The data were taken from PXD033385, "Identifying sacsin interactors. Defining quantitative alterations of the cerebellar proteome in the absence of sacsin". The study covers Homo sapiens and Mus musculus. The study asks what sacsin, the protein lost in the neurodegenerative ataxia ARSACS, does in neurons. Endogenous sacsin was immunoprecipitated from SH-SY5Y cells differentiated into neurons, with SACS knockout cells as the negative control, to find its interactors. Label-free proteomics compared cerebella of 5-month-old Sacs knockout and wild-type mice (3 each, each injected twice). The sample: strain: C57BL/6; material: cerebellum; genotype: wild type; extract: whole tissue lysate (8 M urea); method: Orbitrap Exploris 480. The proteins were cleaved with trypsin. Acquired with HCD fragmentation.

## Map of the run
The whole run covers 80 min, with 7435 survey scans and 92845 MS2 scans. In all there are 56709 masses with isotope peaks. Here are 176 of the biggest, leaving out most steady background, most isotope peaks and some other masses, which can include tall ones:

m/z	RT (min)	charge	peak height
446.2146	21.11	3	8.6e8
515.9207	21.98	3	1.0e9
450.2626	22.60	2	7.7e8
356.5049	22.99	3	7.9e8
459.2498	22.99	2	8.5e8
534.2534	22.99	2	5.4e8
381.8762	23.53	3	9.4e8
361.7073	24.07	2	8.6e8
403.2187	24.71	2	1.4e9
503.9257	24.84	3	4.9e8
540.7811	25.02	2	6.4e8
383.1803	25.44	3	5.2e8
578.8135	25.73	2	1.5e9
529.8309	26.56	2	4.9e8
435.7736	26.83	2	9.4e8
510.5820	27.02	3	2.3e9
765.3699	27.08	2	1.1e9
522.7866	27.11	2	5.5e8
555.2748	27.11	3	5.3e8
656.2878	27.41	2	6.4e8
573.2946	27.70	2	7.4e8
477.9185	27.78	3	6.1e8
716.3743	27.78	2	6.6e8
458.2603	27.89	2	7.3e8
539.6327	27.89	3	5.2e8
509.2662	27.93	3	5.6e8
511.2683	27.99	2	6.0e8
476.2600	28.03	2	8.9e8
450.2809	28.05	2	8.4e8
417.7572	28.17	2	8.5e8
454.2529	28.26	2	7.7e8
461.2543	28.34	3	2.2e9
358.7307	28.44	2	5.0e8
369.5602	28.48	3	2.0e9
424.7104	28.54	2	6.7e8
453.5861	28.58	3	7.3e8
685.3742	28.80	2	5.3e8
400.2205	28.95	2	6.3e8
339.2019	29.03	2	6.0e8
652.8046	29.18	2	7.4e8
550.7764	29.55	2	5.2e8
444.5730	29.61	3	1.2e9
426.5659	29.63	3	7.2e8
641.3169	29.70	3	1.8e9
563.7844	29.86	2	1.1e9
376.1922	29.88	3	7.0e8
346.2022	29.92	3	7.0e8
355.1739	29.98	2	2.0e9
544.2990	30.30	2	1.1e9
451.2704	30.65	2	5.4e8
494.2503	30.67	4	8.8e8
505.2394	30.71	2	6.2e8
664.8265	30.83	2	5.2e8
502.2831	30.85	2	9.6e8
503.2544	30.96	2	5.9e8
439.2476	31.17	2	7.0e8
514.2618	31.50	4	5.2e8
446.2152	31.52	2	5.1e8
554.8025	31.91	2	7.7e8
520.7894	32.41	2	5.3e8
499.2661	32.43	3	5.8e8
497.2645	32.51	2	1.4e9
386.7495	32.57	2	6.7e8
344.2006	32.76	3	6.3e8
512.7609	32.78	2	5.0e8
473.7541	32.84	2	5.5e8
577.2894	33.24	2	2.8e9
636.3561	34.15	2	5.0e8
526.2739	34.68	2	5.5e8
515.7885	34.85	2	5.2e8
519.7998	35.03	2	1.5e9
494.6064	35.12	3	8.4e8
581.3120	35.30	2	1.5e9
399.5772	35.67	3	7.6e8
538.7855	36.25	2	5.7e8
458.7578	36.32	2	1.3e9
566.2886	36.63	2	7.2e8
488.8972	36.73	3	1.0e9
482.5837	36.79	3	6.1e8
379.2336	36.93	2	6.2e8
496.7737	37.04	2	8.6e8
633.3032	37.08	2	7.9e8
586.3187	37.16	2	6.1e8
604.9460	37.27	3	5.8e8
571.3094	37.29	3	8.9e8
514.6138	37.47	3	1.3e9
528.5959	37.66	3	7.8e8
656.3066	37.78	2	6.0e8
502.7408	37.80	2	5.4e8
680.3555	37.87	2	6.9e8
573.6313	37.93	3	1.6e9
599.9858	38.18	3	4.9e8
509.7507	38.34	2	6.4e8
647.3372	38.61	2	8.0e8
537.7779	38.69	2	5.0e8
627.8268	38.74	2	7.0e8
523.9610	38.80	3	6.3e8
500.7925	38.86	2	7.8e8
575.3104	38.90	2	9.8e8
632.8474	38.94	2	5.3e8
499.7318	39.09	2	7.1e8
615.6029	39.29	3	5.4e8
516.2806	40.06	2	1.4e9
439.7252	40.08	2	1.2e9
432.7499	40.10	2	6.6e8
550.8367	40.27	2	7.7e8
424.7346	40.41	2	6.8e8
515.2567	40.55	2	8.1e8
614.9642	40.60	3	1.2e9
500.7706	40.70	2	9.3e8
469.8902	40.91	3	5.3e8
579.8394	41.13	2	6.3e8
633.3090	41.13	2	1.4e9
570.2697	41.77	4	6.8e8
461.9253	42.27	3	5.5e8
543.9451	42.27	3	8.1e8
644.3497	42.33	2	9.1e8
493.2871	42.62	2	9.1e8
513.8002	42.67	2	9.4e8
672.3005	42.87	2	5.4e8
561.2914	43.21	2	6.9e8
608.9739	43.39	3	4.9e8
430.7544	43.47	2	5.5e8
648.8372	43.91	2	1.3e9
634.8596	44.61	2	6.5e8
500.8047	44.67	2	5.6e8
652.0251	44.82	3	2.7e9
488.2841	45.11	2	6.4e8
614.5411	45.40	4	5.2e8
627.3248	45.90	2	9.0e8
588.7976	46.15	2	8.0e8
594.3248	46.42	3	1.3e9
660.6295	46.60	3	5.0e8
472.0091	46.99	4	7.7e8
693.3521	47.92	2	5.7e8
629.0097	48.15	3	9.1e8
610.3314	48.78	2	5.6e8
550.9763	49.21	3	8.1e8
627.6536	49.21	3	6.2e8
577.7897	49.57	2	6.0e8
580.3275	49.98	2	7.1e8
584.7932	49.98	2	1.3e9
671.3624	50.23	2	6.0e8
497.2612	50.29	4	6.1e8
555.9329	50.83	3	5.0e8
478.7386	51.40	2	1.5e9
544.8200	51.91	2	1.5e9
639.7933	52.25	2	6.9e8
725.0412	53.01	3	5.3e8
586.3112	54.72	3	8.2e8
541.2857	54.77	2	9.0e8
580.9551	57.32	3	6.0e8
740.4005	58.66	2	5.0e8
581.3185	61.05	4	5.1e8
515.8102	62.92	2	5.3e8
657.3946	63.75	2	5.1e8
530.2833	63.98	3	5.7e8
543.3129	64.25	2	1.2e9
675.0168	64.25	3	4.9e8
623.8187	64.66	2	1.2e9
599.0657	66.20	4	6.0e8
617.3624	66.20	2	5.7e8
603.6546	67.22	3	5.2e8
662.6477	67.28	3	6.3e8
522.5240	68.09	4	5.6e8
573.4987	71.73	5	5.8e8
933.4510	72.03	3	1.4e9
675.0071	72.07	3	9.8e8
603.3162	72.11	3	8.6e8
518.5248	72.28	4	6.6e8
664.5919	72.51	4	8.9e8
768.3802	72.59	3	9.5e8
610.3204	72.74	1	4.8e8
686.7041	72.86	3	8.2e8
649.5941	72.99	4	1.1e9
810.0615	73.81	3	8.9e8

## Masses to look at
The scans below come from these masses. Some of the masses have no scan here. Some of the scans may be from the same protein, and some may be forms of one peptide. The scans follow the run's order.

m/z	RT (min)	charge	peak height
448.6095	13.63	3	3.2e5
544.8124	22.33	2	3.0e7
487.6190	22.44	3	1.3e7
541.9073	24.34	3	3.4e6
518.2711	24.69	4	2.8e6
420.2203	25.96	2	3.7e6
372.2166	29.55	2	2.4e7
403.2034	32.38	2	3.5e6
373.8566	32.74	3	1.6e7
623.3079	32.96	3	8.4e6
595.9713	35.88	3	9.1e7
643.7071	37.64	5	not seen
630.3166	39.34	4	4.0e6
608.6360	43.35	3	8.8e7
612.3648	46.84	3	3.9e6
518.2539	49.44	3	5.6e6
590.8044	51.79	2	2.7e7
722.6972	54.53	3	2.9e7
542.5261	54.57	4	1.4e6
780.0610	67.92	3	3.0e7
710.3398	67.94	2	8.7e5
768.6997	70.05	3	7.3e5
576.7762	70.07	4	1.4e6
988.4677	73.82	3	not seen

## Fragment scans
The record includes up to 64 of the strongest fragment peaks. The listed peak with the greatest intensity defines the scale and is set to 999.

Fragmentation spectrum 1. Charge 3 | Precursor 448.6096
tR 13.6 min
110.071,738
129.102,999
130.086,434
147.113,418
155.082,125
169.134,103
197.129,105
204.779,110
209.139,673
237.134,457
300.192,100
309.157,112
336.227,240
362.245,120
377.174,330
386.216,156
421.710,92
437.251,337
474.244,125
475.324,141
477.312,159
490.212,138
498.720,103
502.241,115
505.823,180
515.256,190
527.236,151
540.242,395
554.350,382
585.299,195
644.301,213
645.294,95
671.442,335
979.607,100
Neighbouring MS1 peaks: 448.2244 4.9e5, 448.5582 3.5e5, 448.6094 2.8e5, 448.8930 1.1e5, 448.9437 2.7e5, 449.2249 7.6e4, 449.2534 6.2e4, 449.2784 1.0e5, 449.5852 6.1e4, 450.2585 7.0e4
Peak annotations: y1 147.113; y3 362.245; y4 475.324; y6 671.442; y6++ 336.227; y9++ 477.312; y10++ 505.823; y11++ 554.350; b2 237.134; y1-H2O 129.102; y1-NH3 130.086; a2 209.139; int(PG) 155.082; int(VP-CO) 169.134; int(VP) 197.129; int(VLS) 300.192; int(PGPG) 309.157; int(PGPGK) 437.251; imm(H) 110.071
Matches:
- HVPGPGKPVLSKK, almost certain
From: APC membrane recruitment protein 2 (Amer2, Q8CCJ4)

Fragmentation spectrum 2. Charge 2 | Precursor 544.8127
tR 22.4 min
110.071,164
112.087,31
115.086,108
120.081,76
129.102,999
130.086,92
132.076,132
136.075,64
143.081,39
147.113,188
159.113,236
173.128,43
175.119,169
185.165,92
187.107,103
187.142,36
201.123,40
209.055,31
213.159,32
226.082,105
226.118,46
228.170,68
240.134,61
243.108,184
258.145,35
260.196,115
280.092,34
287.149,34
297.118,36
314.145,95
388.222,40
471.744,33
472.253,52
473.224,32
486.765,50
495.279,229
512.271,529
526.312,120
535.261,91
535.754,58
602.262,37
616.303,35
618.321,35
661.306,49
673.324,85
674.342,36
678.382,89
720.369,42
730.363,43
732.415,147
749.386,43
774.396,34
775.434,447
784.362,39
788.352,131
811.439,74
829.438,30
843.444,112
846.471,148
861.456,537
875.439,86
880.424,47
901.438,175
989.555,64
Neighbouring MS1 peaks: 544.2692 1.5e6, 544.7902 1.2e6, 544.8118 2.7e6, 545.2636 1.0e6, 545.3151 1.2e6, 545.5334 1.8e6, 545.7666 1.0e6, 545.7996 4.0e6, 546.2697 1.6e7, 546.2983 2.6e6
Peak annotations: y1 147.113; y2 260.196; y6 732.415; y7 861.456; y8 989.555; y8++ 495.279; b2 228.170; b7 829.438; y1-H2O 129.102; y1-NH3 130.086; y7-H2O 843.444; y8-NH3++ 486.765; int(ETEL) 473.224
Matches:
- VKETELELK, almost certain
From: Septin-8 (Septin8, Q8CHH9)

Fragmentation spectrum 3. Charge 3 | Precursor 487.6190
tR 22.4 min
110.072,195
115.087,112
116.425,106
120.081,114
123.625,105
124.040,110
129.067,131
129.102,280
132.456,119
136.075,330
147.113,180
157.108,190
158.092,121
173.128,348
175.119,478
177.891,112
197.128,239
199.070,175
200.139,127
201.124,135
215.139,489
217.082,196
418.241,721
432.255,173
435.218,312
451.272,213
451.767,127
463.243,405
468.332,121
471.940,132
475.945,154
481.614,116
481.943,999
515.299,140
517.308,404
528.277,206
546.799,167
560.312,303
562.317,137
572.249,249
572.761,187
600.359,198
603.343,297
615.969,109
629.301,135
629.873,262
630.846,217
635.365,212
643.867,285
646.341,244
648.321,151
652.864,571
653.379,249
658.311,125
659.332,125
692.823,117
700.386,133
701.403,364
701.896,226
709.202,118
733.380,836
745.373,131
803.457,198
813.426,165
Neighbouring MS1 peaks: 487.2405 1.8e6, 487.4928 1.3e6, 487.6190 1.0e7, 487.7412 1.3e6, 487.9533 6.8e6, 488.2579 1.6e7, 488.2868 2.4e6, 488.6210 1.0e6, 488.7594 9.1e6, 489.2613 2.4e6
Peak annotations: y1 175.119; y4 432.255; y6 560.312; y11++ 546.799; y12++ 603.343; y13++ 652.864; b4 468.332; b8++ 451.272; b10++ 515.299; b12++ 600.359; b13++ 643.867; y1-H2O 157.108; y1-NH3 158.092; y9-NH3 813.426; b2-NH3++ 120.081; b13-NH3++ 635.365; p-H2O+++ 481.614; p-NH3+++ 481.943; imm(Y) 136.075
Matches:
- RVLVYGGRGALGSR, almost certain
From: Dihydropteridine reductase (Qdpr, Q8BVI4)

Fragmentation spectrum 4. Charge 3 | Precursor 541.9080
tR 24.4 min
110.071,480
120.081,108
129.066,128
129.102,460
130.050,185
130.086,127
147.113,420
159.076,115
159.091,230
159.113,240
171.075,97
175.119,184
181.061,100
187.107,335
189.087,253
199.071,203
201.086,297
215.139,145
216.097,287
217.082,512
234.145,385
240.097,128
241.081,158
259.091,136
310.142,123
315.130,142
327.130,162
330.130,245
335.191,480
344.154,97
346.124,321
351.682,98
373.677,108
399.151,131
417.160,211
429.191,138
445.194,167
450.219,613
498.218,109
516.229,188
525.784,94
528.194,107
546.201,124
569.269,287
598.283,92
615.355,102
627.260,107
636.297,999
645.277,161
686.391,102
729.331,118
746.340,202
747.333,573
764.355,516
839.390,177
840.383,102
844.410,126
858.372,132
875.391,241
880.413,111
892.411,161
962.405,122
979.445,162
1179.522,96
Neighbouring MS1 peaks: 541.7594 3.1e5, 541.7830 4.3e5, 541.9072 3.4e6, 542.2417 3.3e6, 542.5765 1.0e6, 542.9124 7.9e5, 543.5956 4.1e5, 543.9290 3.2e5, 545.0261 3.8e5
Peak annotations: y1 147.113; y2 234.145; y3 335.191; y4 450.219; y5 636.297; y6 764.355; y7 892.411; y8 979.445; y10 1179.522; b2 187.107; b4 445.194; b5 516.229; b6 645.277; y1-H2O 129.102; y1-NH3 130.086; y3-H2O++ 159.091; y5-NH3++ 310.142; y6-H2O 746.340; y6-NH3 747.333; y6-H2O++ 373.677; y7-NH3 875.391; b5-H2O 498.218; b6-H2O 627.260; a2 159.113; int(TS-H2O) 171.075; int(TS) 189.087; int(SE-H2O) 199.071; int(EA) 201.086; int(SQ) 216.097; int(SE) 217.082; int(EE-H2O) 241.081; int(EE) 259.091; int(EEA) 330.130; int(SQQ) 344.154; int(SEE) 346.124; int(SEEA) 417.160
Matches:
- VSEEAESQQWDTSK, almost certain
From: Spectrin beta chain, non-erythrocytic 1 (Sptbn1, Q62261)

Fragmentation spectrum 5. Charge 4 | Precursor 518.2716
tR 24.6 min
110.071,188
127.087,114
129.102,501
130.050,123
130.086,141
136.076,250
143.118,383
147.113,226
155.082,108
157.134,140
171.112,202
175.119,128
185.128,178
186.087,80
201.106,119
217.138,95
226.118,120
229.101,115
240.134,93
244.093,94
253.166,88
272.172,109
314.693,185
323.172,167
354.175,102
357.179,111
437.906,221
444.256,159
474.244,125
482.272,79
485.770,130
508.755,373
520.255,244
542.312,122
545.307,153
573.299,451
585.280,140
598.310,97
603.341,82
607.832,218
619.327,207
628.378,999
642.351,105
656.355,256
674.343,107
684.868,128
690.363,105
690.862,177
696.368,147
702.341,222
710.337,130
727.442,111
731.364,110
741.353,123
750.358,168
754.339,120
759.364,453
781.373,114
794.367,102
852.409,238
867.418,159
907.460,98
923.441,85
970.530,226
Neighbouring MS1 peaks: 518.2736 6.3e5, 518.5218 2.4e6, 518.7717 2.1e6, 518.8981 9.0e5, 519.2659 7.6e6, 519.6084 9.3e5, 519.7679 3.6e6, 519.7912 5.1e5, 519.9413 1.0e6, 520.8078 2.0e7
Peak annotations: y1 147.113; y5 628.378; y5++ 314.693; y6 727.442; y8 970.530; y8++ 485.770; y9++ 542.312; y10++ 607.832; y11++ 656.355; y11+++ 437.906; y12++ 684.868; b4 444.256; b5 573.299; b6 702.341; b7 759.364; y1-H2O 129.102; y1-NH3 130.086; b2-NH3 253.166; b2-NH3++ 127.087; b7-H2O 741.353; a5 545.307; a6 674.343; a7 731.364; int(PQQ) 354.175; int(LDQ) 357.179; int(PQQK) 482.272
Matches:
- LRSSEEGPMLDQVPQQKK, almost certain
From: Microtubule-associated protein (Map4, E9PZ43)

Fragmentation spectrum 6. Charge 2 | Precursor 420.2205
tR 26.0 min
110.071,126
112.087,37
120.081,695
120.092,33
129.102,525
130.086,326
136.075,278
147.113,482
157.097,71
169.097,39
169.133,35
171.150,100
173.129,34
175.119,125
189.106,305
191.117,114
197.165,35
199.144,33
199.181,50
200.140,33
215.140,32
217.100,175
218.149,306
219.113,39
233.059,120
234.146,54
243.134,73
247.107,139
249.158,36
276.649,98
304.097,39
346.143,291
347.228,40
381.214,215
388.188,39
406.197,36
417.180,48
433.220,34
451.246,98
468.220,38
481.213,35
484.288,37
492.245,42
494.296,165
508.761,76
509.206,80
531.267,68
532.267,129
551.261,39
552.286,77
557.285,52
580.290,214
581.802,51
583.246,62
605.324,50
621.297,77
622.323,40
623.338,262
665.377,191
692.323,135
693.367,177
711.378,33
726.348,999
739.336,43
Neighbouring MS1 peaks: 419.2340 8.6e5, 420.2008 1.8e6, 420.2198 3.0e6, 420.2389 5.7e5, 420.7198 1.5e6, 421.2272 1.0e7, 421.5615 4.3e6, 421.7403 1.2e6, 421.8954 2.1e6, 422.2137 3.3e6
Peak annotations: y1 147.113; y2 218.149; y3 381.214; y4 494.296; y5 623.338; y6 726.348; b2 217.100; b3 346.143; y1-H2O 129.102; y1-NH3 130.086; y2-H2O 200.140; y5-H2O 605.324; a2 189.106; int(EL-CO) 215.140; int(CE) 233.059; int(EL) 243.134; int(ELY-H2O) 388.188; int(ELY) 406.197; int(CELY) 509.206; imm(Y) 136.075
Matches:
- ICELYAK, more likely than not
- LCELYAK, less likely
Mass alone cannot separate the I and L versions.
From: Amine oxidase [flavin-containing] A (Maoa, Q64133) (or a close relative)

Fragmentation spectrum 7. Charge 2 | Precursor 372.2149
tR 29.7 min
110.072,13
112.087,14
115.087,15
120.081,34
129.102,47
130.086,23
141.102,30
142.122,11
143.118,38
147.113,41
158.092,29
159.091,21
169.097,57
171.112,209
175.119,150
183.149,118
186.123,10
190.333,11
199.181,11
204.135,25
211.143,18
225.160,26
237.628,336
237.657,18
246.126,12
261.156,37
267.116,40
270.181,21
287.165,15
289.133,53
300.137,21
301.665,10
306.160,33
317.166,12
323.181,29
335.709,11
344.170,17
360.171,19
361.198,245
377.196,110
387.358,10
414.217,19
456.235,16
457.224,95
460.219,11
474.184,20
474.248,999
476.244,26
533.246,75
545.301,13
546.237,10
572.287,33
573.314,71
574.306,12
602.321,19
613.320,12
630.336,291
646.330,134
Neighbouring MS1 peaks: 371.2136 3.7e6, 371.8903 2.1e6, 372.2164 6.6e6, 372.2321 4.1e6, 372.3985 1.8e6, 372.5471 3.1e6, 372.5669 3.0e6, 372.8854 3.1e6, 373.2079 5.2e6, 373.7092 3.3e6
Peak annotations: y1 175.119; y2 306.160; y3 377.196; y4 474.248; y4++ 237.628; y5 573.314; y5++ 287.165; y6 630.336; b2 171.112; b3 270.181; y1-NH3 158.092; y2-NH3 289.133; y3-NH3 360.171; y4-H2O 456.235; y4-NH3 457.224; a2 143.118; int(PA-CO) 141.102; int(PA) 169.097; int(PAM) 300.137; imm(R-NH3) 112.087
Matches:
- LGVPAMR, almost certain
From: Microtubule-associated protein (Map4, E9PZ43)

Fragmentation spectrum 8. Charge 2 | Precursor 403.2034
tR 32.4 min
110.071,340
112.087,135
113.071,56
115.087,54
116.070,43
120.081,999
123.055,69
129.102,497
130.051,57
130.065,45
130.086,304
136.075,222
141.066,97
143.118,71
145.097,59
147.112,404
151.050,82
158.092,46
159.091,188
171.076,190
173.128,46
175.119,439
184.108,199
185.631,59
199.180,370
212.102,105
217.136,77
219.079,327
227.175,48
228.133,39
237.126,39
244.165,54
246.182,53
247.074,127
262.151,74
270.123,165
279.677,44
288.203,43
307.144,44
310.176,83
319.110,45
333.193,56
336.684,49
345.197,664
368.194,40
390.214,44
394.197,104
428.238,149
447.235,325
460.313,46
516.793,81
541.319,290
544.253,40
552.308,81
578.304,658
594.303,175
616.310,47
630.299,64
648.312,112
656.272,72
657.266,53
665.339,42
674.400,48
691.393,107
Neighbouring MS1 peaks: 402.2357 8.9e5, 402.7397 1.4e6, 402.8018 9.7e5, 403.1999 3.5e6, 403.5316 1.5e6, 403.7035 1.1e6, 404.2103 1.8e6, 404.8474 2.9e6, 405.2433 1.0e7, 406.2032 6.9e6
Peak annotations: y1 147.112; y2 333.193; y3 390.214; y4 447.235; y5 594.303; y6 665.339; b2 141.066; b3 212.102; y1-H2O 129.102; y1-NH3 130.086; y6-NH3 648.312; b2-H2O 123.055; a2 113.071; a3 184.108; p-H2O++ 394.197; imm(F) 120.081; imm(W) 159.091
Matches:
- GT[-18.0106]AFGGWK, highly likely
From: Alcohol dehydrogenase class-3 (Adh5, P28474)

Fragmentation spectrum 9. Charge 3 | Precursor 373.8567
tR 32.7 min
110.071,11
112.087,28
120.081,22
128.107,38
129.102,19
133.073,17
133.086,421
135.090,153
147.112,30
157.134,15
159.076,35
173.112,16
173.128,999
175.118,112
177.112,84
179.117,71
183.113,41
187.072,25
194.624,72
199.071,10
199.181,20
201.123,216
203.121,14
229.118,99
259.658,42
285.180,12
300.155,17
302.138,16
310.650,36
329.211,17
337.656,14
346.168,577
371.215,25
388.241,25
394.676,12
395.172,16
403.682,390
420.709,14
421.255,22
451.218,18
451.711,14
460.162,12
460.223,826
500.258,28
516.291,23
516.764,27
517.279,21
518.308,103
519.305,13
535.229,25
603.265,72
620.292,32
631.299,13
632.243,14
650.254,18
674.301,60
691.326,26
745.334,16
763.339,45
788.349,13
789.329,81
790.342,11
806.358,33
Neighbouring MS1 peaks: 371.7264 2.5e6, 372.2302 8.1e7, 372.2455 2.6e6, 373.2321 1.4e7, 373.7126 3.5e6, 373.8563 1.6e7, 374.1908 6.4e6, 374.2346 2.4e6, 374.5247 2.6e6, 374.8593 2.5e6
Peak annotations: y1 175.118; y3 388.241; y3++ 194.624; y4 517.279; y5 620.292; y5++ 310.650; y6 691.326; y6++ 346.168; y7 806.358; y7++ 403.682; y8++ 460.223; y9++ 516.764; b2 201.123; y3-NH3 371.215; y4-NH3 500.258; y5-NH3 603.265; y5-NH3++ 302.138; y6-NH3 674.301; y6-NH3++ 337.656; y7-H2O 788.349; y7-NH3 789.329; y7-H2O++ 394.676; y7-NH3++ 395.172; y8-H2O++ 451.218; y8-NH3++ 451.711; b2-H2O 183.113; a2 173.128; int(DA-CO) 159.076; int(DA) 187.072; int(LD) 229.118; int(LDA) 300.155; imm(R-NH3) 112.087
Matches:
- SLLDACEGRR, almost certain
From: Spectrin beta chain, non-erythrocytic 1 (Sptbn1, Q62261)

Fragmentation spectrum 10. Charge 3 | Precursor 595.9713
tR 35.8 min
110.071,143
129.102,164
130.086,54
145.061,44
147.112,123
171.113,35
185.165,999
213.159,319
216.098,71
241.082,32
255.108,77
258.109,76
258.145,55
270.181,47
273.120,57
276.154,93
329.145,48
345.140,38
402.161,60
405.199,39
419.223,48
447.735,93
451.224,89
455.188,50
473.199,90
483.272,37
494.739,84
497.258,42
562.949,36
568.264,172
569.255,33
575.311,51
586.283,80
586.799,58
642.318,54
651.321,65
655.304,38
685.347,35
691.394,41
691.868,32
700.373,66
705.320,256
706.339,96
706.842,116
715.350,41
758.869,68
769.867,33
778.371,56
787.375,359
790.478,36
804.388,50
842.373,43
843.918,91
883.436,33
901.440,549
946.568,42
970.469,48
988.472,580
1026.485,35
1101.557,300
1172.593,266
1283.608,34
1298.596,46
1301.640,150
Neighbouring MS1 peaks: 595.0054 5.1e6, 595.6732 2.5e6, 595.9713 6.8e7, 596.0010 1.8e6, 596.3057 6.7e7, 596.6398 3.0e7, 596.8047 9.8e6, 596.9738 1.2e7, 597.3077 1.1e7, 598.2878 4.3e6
Peak annotations: y1 147.112; y2 276.154; y3 405.199; y4 568.264; y5 705.320; y6 804.388; y7 901.440; y7++ 451.224; y8 988.472; y8++ 494.739; y9 1101.557; y10 1172.593; y10++ 586.799; y11 1301.640; y11++ 651.321; y12++ 715.350; y13++ 758.869; y14++ 787.375; y15++ 843.918; y15+++ 562.949; b2 213.159; b3 270.181; b7 685.347; y1-H2O 129.102; y1-NH3 130.086; y2-H2O 258.145; y7-H2O 883.436; y8-H2O 970.469; y11-H2O++ 642.318; y12-H2O++ 706.339; y12-NH3++ 706.842; y14-H2O++ 778.371; a2 185.165; int(GS) 145.061; int(LG) 171.113; int(SQ) 216.098; int(GSQ-H2O) 255.108; int(QE) 258.109; int(GSQ) 273.120; int(QEA) 329.145; int(SQE) 345.140; int(GSQE) 402.161; imm(H) 110.071
Matches:
- VLGSQEALSPVHYEEK, almost certain
From: Amine oxidase [flavin-containing] A (Maoa, Q64133)

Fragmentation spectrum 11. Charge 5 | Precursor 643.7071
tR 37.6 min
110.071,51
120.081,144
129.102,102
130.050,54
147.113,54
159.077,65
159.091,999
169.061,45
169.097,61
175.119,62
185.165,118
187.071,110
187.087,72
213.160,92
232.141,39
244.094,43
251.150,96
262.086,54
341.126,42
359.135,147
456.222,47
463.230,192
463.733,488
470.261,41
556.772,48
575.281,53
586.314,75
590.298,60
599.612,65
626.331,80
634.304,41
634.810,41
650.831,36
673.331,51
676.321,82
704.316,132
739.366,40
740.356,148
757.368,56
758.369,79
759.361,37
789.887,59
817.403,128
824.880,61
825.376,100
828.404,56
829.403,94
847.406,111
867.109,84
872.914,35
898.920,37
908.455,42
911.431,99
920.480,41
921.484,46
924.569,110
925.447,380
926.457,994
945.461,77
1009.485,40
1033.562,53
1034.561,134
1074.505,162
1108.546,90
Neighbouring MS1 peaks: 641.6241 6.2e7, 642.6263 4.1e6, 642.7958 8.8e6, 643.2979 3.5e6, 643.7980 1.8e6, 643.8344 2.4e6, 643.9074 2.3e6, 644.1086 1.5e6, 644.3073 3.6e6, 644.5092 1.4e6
Peak annotations: y1 175.119; y9++ 590.298; y11++ 676.321; y12++ 740.356; y13++ 789.887; y14++ 847.406; y15++ 911.431; y17++ 1009.485; y17+++ 673.331; y19++ 1108.546; y19+++ 739.366; y23+++ 867.109; b1 130.050; b2 187.071; b2-H2O 169.061; a2 159.077; int(GEG) 244.094; imm(H) 110.071; imm(W) 159.091
Matches:
- [+42.0106]-SGEGENPASKPTPVQDVQGDGRWMSLHHR, highly likely
From: Platelet-activating factor acetylhydrolase IB subunit alpha1 (Pafah1b3, Q61205)

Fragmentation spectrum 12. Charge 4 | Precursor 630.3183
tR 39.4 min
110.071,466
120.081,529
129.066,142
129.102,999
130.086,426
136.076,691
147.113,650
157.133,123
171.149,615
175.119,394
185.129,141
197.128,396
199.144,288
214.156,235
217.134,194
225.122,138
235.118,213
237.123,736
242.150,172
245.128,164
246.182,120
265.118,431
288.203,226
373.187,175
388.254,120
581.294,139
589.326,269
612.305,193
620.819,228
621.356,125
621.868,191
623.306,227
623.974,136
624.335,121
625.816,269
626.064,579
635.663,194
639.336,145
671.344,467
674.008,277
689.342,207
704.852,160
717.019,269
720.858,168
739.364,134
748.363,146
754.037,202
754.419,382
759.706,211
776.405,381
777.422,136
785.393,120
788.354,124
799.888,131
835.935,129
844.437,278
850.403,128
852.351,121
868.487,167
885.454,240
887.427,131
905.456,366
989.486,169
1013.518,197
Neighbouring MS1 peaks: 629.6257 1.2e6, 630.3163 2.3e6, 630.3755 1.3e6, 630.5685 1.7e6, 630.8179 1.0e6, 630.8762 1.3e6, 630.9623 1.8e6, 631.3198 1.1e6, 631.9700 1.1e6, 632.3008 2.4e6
Peak annotations: y1 147.113; y3 388.254; y6 689.342; y9 989.486; y18+++ 635.663; y19+++ 674.008; y20+++ 717.019; y21+++ 759.706; b2 242.150; y1-H2O 129.102; y1-NH3 130.086; b2-NH3 225.122; b12-H2O++ 639.336; b13-H2O++ 720.858; a2 214.156; p-H2O++++ 625.816; p-NH3++++ 626.064; imm(Y) 136.076
Matches:
- QLQEDAARLQAAYAGDKADDIQK, highly likely
From: Spectrin beta chain, non-erythrocytic 1 (Sptbn1, Q62261)

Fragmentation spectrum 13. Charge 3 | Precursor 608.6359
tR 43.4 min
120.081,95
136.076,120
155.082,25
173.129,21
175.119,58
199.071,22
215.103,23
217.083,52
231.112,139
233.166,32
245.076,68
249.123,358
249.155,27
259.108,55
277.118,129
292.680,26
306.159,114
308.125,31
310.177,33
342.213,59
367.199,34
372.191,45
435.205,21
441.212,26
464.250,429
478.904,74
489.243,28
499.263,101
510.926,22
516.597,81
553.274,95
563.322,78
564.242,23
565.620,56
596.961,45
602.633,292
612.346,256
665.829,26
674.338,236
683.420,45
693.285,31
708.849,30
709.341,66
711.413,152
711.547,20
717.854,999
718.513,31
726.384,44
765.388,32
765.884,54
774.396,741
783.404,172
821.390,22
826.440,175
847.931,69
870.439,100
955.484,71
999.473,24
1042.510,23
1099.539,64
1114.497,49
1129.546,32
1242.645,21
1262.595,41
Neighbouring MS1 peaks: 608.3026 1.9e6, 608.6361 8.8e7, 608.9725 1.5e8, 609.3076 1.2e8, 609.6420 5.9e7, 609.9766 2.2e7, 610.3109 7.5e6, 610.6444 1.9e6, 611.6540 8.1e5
Peak annotations: y1 175.119; y2 306.159; y3 435.205; y4 564.242; y5 693.285; y7++ 489.243; y8++ 553.274; y10++ 674.338; y11++ 717.854; y11+++ 478.904; y12++ 774.396; y12+++ 516.597; y13++ 847.931; y13+++ 565.620; b2 277.118; y10-NH3++ 665.829; y11-H2O++ 708.849; y11-NH3++ 709.341; y12-H2O++ 765.388; y12-NH3++ 765.884; b2-H2O 259.108; b3-H2O 372.191; b10-H2O 1242.645; a2 249.123; p-H2O+++ 602.633; int(SE-H2O) 199.071; int(SE) 217.083; imm(F) 120.081
Matches:
- EFLSELQRKEEEMR, almost certain
From: Septin-8 (Septin8, Q8CHH9)

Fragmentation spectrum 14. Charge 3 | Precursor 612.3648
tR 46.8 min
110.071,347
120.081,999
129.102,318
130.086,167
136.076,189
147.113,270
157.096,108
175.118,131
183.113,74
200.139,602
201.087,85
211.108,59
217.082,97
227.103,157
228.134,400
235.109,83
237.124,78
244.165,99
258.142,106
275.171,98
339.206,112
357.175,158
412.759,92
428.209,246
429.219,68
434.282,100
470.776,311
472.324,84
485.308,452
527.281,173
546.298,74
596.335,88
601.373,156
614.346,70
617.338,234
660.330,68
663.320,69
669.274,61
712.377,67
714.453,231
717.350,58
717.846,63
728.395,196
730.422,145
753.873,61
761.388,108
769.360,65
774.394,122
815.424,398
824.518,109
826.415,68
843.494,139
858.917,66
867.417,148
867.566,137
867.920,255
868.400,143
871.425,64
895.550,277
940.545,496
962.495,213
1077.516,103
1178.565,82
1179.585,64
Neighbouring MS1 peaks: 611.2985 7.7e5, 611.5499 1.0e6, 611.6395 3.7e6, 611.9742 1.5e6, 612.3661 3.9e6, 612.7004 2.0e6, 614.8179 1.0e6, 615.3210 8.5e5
Peak annotations: y1 175.118; y4 472.324; y5 601.373; y6 714.453; y7 843.494; y8 940.545; y8++ 470.776; b9 824.518; b9++ 412.759; b10 895.550; b15-NH3++ 730.422
Matches:
- KRALIAGGGAPEIELALR, highly likely
From: T-complex protein 1 subunit delta (Cct4, P80315)

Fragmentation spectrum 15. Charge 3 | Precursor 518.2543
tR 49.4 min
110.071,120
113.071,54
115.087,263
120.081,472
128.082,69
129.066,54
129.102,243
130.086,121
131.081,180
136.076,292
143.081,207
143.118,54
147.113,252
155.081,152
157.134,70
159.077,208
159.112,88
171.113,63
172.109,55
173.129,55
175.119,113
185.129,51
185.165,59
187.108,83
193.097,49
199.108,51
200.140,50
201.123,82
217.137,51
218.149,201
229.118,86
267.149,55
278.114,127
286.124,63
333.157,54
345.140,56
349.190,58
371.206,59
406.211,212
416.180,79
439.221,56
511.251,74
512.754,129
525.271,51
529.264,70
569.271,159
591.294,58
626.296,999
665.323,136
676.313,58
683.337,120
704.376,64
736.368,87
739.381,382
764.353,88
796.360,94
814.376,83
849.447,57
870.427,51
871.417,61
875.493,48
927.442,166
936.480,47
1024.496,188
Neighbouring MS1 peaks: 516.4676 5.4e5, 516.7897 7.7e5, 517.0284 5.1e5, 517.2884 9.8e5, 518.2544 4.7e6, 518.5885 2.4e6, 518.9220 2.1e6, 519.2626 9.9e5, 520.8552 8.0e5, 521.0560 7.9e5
Peak annotations: y1 147.113; y2 218.149; y3 349.190; y4 406.211; y5 569.271; y6 626.296; y7 739.381; y8 870.427; y10 1024.496; y10++ 512.754; b2 143.081; b6 529.264; b8 683.337; b9 814.376; y1-H2O 129.102; y1-NH3 130.086; y2-H2O 200.140; y2-NH3 201.123; b6-H2O 511.251; b8-H2O 665.323; b9-H2O 796.360; a2 115.087; int(GT-CO) 131.081; int(IG-CO) 143.118; int(PG) 155.081; int(AL-CO) 157.134; int(GT) 159.077; int(IG) 171.113; int(AL) 185.129; int(TP) 199.108; int(LD) 229.118; int(GYG) 278.114; int(PGM) 286.124; imm(Y) 136.076
Matches:
- AALDGTPGMIGYGMAK, almost certain
From: Dihydropteridine reductase (Qdpr, Q8BVI4)

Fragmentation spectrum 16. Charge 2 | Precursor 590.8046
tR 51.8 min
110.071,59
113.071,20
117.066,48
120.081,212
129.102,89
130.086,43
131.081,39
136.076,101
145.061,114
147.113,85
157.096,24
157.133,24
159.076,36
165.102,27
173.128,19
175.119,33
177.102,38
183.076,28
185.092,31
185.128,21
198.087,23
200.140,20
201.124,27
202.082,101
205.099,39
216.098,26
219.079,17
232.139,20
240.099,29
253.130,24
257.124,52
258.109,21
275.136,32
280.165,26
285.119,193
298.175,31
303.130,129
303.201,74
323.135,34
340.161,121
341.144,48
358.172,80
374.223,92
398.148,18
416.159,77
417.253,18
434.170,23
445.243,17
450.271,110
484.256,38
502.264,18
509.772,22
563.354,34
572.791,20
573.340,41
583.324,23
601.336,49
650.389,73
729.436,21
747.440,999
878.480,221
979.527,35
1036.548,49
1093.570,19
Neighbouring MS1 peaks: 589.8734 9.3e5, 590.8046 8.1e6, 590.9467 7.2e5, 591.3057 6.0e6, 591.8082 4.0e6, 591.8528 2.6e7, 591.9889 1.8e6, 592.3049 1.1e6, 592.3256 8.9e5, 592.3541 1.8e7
Peak annotations: y1 147.113; y3 303.201; y4 450.271; y5 563.354; y6 650.389; y7 747.440; y7++ 374.223; y8 878.480; y9 979.527; y10 1036.548; y11 1093.570; b2 145.061; b3 202.082; b4 303.130; b5 434.170; y1-H2O 129.102; y1-NH3 130.086; y7-H2O 729.436; y10-H2O++ 509.772; b4-H2O 285.119; b5-H2O 416.159; a2 117.066; a4 275.136; int(GT-CO) 131.081; int(GV) 157.096; int(GT) 159.076; int(SI-CO) 173.128; int(FG-CO) 177.102; int(PS) 185.092; int(GGT-H2O) 198.087; int(SI) 201.124; int(FG) 205.099; int(GGT) 216.098; int(PSI-H2O) 280.165; int(PSI) 298.175; int(IFGV) 417.253; int(PSIF) 445.243; int(PSIFG) 502.264; int(PSIFGV) 601.336; imm(F) 120.081
Matches:
- SGGTMPSIFGVK, almost certain
From: APC membrane recruitment protein 2 (Amer2, Q8CCJ4)

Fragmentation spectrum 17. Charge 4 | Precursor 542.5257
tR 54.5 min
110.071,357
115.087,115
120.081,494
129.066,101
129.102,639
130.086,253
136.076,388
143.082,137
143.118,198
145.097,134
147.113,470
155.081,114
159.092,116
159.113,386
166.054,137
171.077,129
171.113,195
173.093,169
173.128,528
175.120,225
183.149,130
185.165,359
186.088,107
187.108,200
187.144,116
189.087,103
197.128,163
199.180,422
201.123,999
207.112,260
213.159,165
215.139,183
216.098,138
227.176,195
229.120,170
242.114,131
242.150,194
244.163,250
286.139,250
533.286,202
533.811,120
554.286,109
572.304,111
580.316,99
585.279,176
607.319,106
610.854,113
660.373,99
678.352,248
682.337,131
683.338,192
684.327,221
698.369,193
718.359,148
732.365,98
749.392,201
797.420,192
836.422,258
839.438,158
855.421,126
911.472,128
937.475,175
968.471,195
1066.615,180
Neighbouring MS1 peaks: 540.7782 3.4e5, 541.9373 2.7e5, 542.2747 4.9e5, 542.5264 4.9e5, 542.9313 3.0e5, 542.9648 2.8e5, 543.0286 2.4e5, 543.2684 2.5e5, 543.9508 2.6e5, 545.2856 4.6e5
Peak annotations: y1 147.113; y5 607.319; y6 678.352; y7 749.392; y8 836.422; y9 937.475; b2 201.123; b6 572.304; y1-H2O 129.102; y1-NH3 130.086; y7-NH3 732.365; b6-H2O 554.286; b11-H2O 968.471; a2 173.128; imm(F) 120.081
Matches:
- TVQTAAANAASTAATSAAQNAFK via the M+1 peak, highly likely
From: Secretory carrier-associated membrane protein 1 (Scamp1, Q8K021)

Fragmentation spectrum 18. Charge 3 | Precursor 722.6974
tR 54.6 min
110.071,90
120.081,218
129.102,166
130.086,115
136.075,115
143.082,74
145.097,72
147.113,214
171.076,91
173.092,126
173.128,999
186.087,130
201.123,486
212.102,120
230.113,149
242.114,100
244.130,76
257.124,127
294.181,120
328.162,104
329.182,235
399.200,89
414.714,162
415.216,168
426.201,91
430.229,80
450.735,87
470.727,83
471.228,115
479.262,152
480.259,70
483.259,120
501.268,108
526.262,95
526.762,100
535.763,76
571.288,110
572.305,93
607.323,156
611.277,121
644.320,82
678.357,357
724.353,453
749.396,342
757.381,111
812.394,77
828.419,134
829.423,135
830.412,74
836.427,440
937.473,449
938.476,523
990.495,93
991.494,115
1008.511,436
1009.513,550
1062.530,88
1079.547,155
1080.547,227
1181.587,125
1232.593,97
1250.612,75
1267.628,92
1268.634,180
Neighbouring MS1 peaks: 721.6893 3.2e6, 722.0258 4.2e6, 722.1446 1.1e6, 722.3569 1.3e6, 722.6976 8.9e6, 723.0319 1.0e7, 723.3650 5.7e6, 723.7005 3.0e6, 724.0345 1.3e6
Peak annotations: y1 147.113; y2 294.181; y4 479.262; y5 607.323; y6 678.357; y7 749.396; y8 836.427; y9 937.473; y10 1008.511; y11 1079.547; y13 1267.628; b2 201.123; b3 329.182; b4 430.229; b5 501.268; b6 572.305; b8 757.381; b9 828.419; y1-H2O 129.102; y1-NH3 130.086; y10-H2O 990.495; y10-NH3 991.494; y11-NH3 1062.530; y13-NH3 1250.612; b5-H2O 483.259; a2 173.128; int(AA) 143.082; int(TA-CO) 145.097; int(TA) 173.092; int(AN) 186.087; int(QT-H2O) 212.102; int(QT) 230.113; int(TAA) 244.130; int(AAN) 257.124; int(AAAN) 328.162; imm(F) 120.081; b9 isotope 829.423; y9 isotope 938.476; y10 isotope 1009.513
Matches:
- TVQTAAANAASTAATSAAQNAFK, almost certain
From: Secretory carrier-associated membrane protein 1 (Scamp1, Q8K021)

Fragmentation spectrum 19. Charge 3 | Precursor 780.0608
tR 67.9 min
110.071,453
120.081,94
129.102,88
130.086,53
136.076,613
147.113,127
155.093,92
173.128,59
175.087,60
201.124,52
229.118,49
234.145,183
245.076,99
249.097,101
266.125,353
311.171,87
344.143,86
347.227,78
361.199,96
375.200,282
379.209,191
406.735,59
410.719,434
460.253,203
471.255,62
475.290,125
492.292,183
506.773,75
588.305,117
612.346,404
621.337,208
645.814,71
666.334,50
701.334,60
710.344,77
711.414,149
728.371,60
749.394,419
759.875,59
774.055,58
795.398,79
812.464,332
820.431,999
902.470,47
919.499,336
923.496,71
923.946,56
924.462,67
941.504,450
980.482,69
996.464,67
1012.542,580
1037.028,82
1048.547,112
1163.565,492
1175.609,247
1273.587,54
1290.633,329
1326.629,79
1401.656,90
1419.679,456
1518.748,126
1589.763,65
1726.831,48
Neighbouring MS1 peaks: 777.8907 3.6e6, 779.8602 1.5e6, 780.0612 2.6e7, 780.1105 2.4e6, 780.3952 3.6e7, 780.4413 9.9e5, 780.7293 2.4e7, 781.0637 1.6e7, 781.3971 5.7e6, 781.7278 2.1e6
Peak annotations: y1 147.113; y2 234.145; y3 347.227; y4 475.290; y5 612.346; y6 711.414; y7 812.464; y7++ 406.735; y8 941.504; y8++ 471.255; y9 1012.542; y9++ 506.773; y10 1175.609; y10++ 588.305; y11 1290.633; y11++ 645.814; y12 1419.679; y12++ 710.344; y13 1518.748; y13++ 759.875; y14 1589.763; y14++ 795.398; y16++ 923.946; y17++ 980.482; y18++ 1037.028; b2 266.125; b3 379.209; b4 492.292; b5 621.337; b5++ 311.171; b6 749.394; b6++ 375.200; b7 820.431; b7++ 410.719; b8 919.499; b8++ 460.253; b9 1048.547; b10 1163.565; b11 1326.629; b15 1726.831; b17++ 996.464; y1-H2O 129.102; y1-NH3 130.086; y8-H2O 923.496; y12-H2O 1401.656; y12-H2O++ 701.334; b2-NH3 249.097; b3-H2O 361.199; b8-NH3 902.470; p-H2O+++ 774.055; int(TV-CO) 173.128; int(TV) 201.124; int(VE) 229.118; int(ED) 245.076; int(VED) 344.143; imm(H) 110.071; imm(Y) 136.076
Matches:
- HQILEQAVEDYAETVHQLSK, almost certain
From: Spectrin beta chain, non-erythrocytic 1 (Sptbn1, Q62261)

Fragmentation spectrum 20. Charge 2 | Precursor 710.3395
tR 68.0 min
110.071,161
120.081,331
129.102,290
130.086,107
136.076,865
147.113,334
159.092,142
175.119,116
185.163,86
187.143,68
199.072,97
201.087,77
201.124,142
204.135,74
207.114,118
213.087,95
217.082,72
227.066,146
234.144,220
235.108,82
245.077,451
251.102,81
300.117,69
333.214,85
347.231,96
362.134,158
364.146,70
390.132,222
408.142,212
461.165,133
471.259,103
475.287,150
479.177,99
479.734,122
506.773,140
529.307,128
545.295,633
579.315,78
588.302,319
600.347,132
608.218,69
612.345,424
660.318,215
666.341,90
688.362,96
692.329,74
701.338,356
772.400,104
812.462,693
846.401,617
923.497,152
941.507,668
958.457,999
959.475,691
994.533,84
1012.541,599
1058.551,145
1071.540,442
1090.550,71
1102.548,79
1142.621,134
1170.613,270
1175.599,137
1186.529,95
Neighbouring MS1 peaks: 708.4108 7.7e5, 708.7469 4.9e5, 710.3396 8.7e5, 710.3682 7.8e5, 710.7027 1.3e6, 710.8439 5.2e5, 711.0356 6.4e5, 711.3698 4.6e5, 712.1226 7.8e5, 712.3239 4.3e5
Against scan 19, the neutral mass is about 918.50 Da lighter. The two peak together, so the shorter may have broken off the longer in the ion source. Recurring here: that scan's y5, y7, y8, y8++, y9, y9++, y10 and y10++. Shifted by that mass: that scan's b10 to 245.077 (b2 here), b11 to 408.142 (b3 here).
Peak annotations: y1 147.113; y2 234.144; y3 347.231; y4 475.287; y5 612.345; y7 812.462; y8 941.507; y8++ 471.259; y9 1012.541; y9++ 506.773; y10 1175.599; y10++ 588.302; b2 245.077; b3 408.142; b4 479.177; b5 608.218; b10 1186.529; y1-H2O 129.102; y1-NH3 130.086; y8-H2O 923.497; y9-H2O 994.533; b2-H2O 227.066; b3-H2O 390.132; b4-H2O 461.165; a2 217.082; p-H2O++ 701.338; int(AE) 201.087; int(TV) 201.124; int(YA-CO) 207.114; int(YA) 235.108; imm(H) 110.071; imm(Y) 136.076
Matches:
- EDYAETVHQLSK, almost certain
From: Spectrin beta chain, non-erythrocytic 1 (Sptbn1, Q62261)

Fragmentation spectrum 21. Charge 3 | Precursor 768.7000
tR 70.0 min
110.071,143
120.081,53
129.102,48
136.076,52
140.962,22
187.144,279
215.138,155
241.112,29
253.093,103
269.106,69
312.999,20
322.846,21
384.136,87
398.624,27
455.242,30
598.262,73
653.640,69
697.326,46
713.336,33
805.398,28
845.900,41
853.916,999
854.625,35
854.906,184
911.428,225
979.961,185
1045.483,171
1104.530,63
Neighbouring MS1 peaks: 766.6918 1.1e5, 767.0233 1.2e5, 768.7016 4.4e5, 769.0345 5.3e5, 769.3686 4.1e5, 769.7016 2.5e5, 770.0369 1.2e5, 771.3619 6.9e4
Peak annotations: y6 713.336; y9 1104.530; y13++ 805.398; y14++ 853.916; y15++ 911.428; y16++ 979.961; y16+++ 653.640; y17++ 1045.483; y17+++ 697.326; b2 215.138; b5 598.262; a2 187.144; int(MH-CO) 241.112; int(HD) 253.093; int(MH) 269.106; int(MHD) 384.136; imm(H) 110.071; imm(F) 120.081; imm(Y) 136.076
Matches:
- TIMHDPFAMRPFFGYNFGR, highly likely
From: Phosphoenolpyruvate carboxykinase [GTP], mitochondrial (Pck2, Q8BH04)

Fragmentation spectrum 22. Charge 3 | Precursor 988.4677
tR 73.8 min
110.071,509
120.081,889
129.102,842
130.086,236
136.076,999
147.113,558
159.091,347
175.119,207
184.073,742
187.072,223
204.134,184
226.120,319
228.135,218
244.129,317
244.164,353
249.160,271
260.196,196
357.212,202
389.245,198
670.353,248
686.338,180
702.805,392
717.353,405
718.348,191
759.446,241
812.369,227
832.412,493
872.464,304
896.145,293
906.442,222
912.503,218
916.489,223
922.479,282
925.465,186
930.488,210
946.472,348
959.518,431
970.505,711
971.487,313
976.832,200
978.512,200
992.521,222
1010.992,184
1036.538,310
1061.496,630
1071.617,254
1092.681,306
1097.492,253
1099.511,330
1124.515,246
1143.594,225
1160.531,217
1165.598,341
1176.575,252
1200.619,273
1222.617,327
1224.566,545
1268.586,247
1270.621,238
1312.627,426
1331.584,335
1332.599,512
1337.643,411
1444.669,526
Peak annotations: y1 147.113; y2 260.196; y3 389.245; y7 922.479; y8 1036.538; y9 1165.598; y10 1312.627; b8 946.472; b9 1061.496; b10 1224.566; b11 1337.643; y1-H2O 129.102; y1-NH3 130.086; imm(F) 120.081; imm(Y) 136.076
Matches:
- DDSYRPIVDYIDAQFENYLQEELK, highly likely
From: Septin-8 (Septin8, Q8CHH9)

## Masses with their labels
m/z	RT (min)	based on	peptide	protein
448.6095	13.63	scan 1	HVPGPGKPVLSKK	Amer2
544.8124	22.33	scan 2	VKETELELK	Septin8
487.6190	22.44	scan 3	RVLVYGGRGALGSR	Qdpr
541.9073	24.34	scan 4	VSEEAESQQWDTSK	Sptbn1
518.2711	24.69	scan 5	LRSSEEGPMLDQVPQQKK	Map4
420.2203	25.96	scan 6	ICELYAK (I or L uncertain)	Maoa (or a close relative)
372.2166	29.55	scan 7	LGVPAMR	Map4
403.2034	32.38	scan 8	GT[-18.0106]AFGGWK	Adh5
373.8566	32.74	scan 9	SLLDACEGRR	Sptbn1
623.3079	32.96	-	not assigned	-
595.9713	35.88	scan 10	VLGSQEALSPVHYEEK	Maoa
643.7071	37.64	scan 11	[+42.0106]-SGEGENPASKPTPVQDVQGDGRWMSLHHR	Pafah1b3
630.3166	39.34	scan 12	QLQEDAARLQAAYAGDKADDIQK	Sptbn1
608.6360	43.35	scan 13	EFLSELQRKEEEMR	Septin8
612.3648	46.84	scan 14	KRALIAGGGAPEIELALR	Cct4
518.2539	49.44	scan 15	AALDGTPGMIGYGMAK	Qdpr
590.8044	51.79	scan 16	SGGTMPSIFGVK	Amer2
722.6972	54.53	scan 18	TVQTAAANAASTAATSAAQNAFK	Scamp1
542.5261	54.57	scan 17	TVQTAAANAASTAATSAAQNAFK via the M+1 peak	Scamp1
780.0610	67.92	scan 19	HQILEQAVEDYAETVHQLSK	Sptbn1
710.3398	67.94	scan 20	EDYAETVHQLSK	Sptbn1
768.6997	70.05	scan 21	TIMHDPFAMRPFFGYNFGR	Pck2
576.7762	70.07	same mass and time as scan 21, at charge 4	TIMHDPFAMRPFFGYNFGR	Pck2
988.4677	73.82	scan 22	DDSYRPIVDYIDAQFENYLQEELK	Septin8

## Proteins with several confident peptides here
- Scans 1 and 16: 2 peptides of APC membrane recruitment protein 2 (Amer2, Q8CCJ4). These scans cover residues 71-82 and 400-412 of its 672 residues.
- Scans 2, 13 and 22: 3 peptides of Septin-8 (Septin8, Q8CHH9). These scans cover residues 114-137, 332-345 and 352-360 of its 429 residues.
- Scans 3 and 15: 2 peptides of Dihydropteridine reductase (Qdpr, Q8BVI4). These scans cover residues 9-22 and 136-151 of its 241 residues.
- Scans 4, 9, 12, 19 and 20: 5 peptides of Spectrin beta chain, non-erythrocytic 1 (Sptbn1, Q62261). These scans cover residues 1634-1653, 1862-1884, 1895-1904 and 2109-2122 of its 2363 residues.
- Scans 5 and 7: 2 peptides of Microtubule-associated protein (Map4, E9PZ43). These scans cover residues 274-291 and 344-350 of its 933 residues.
- Scans 6 and 10: 2 peptides of Amine oxidase [flavin-containing] A (Maoa, Q64133). These scans cover residues 373-395 of its 526 residues. 1 of the peptides could also come from a close relative.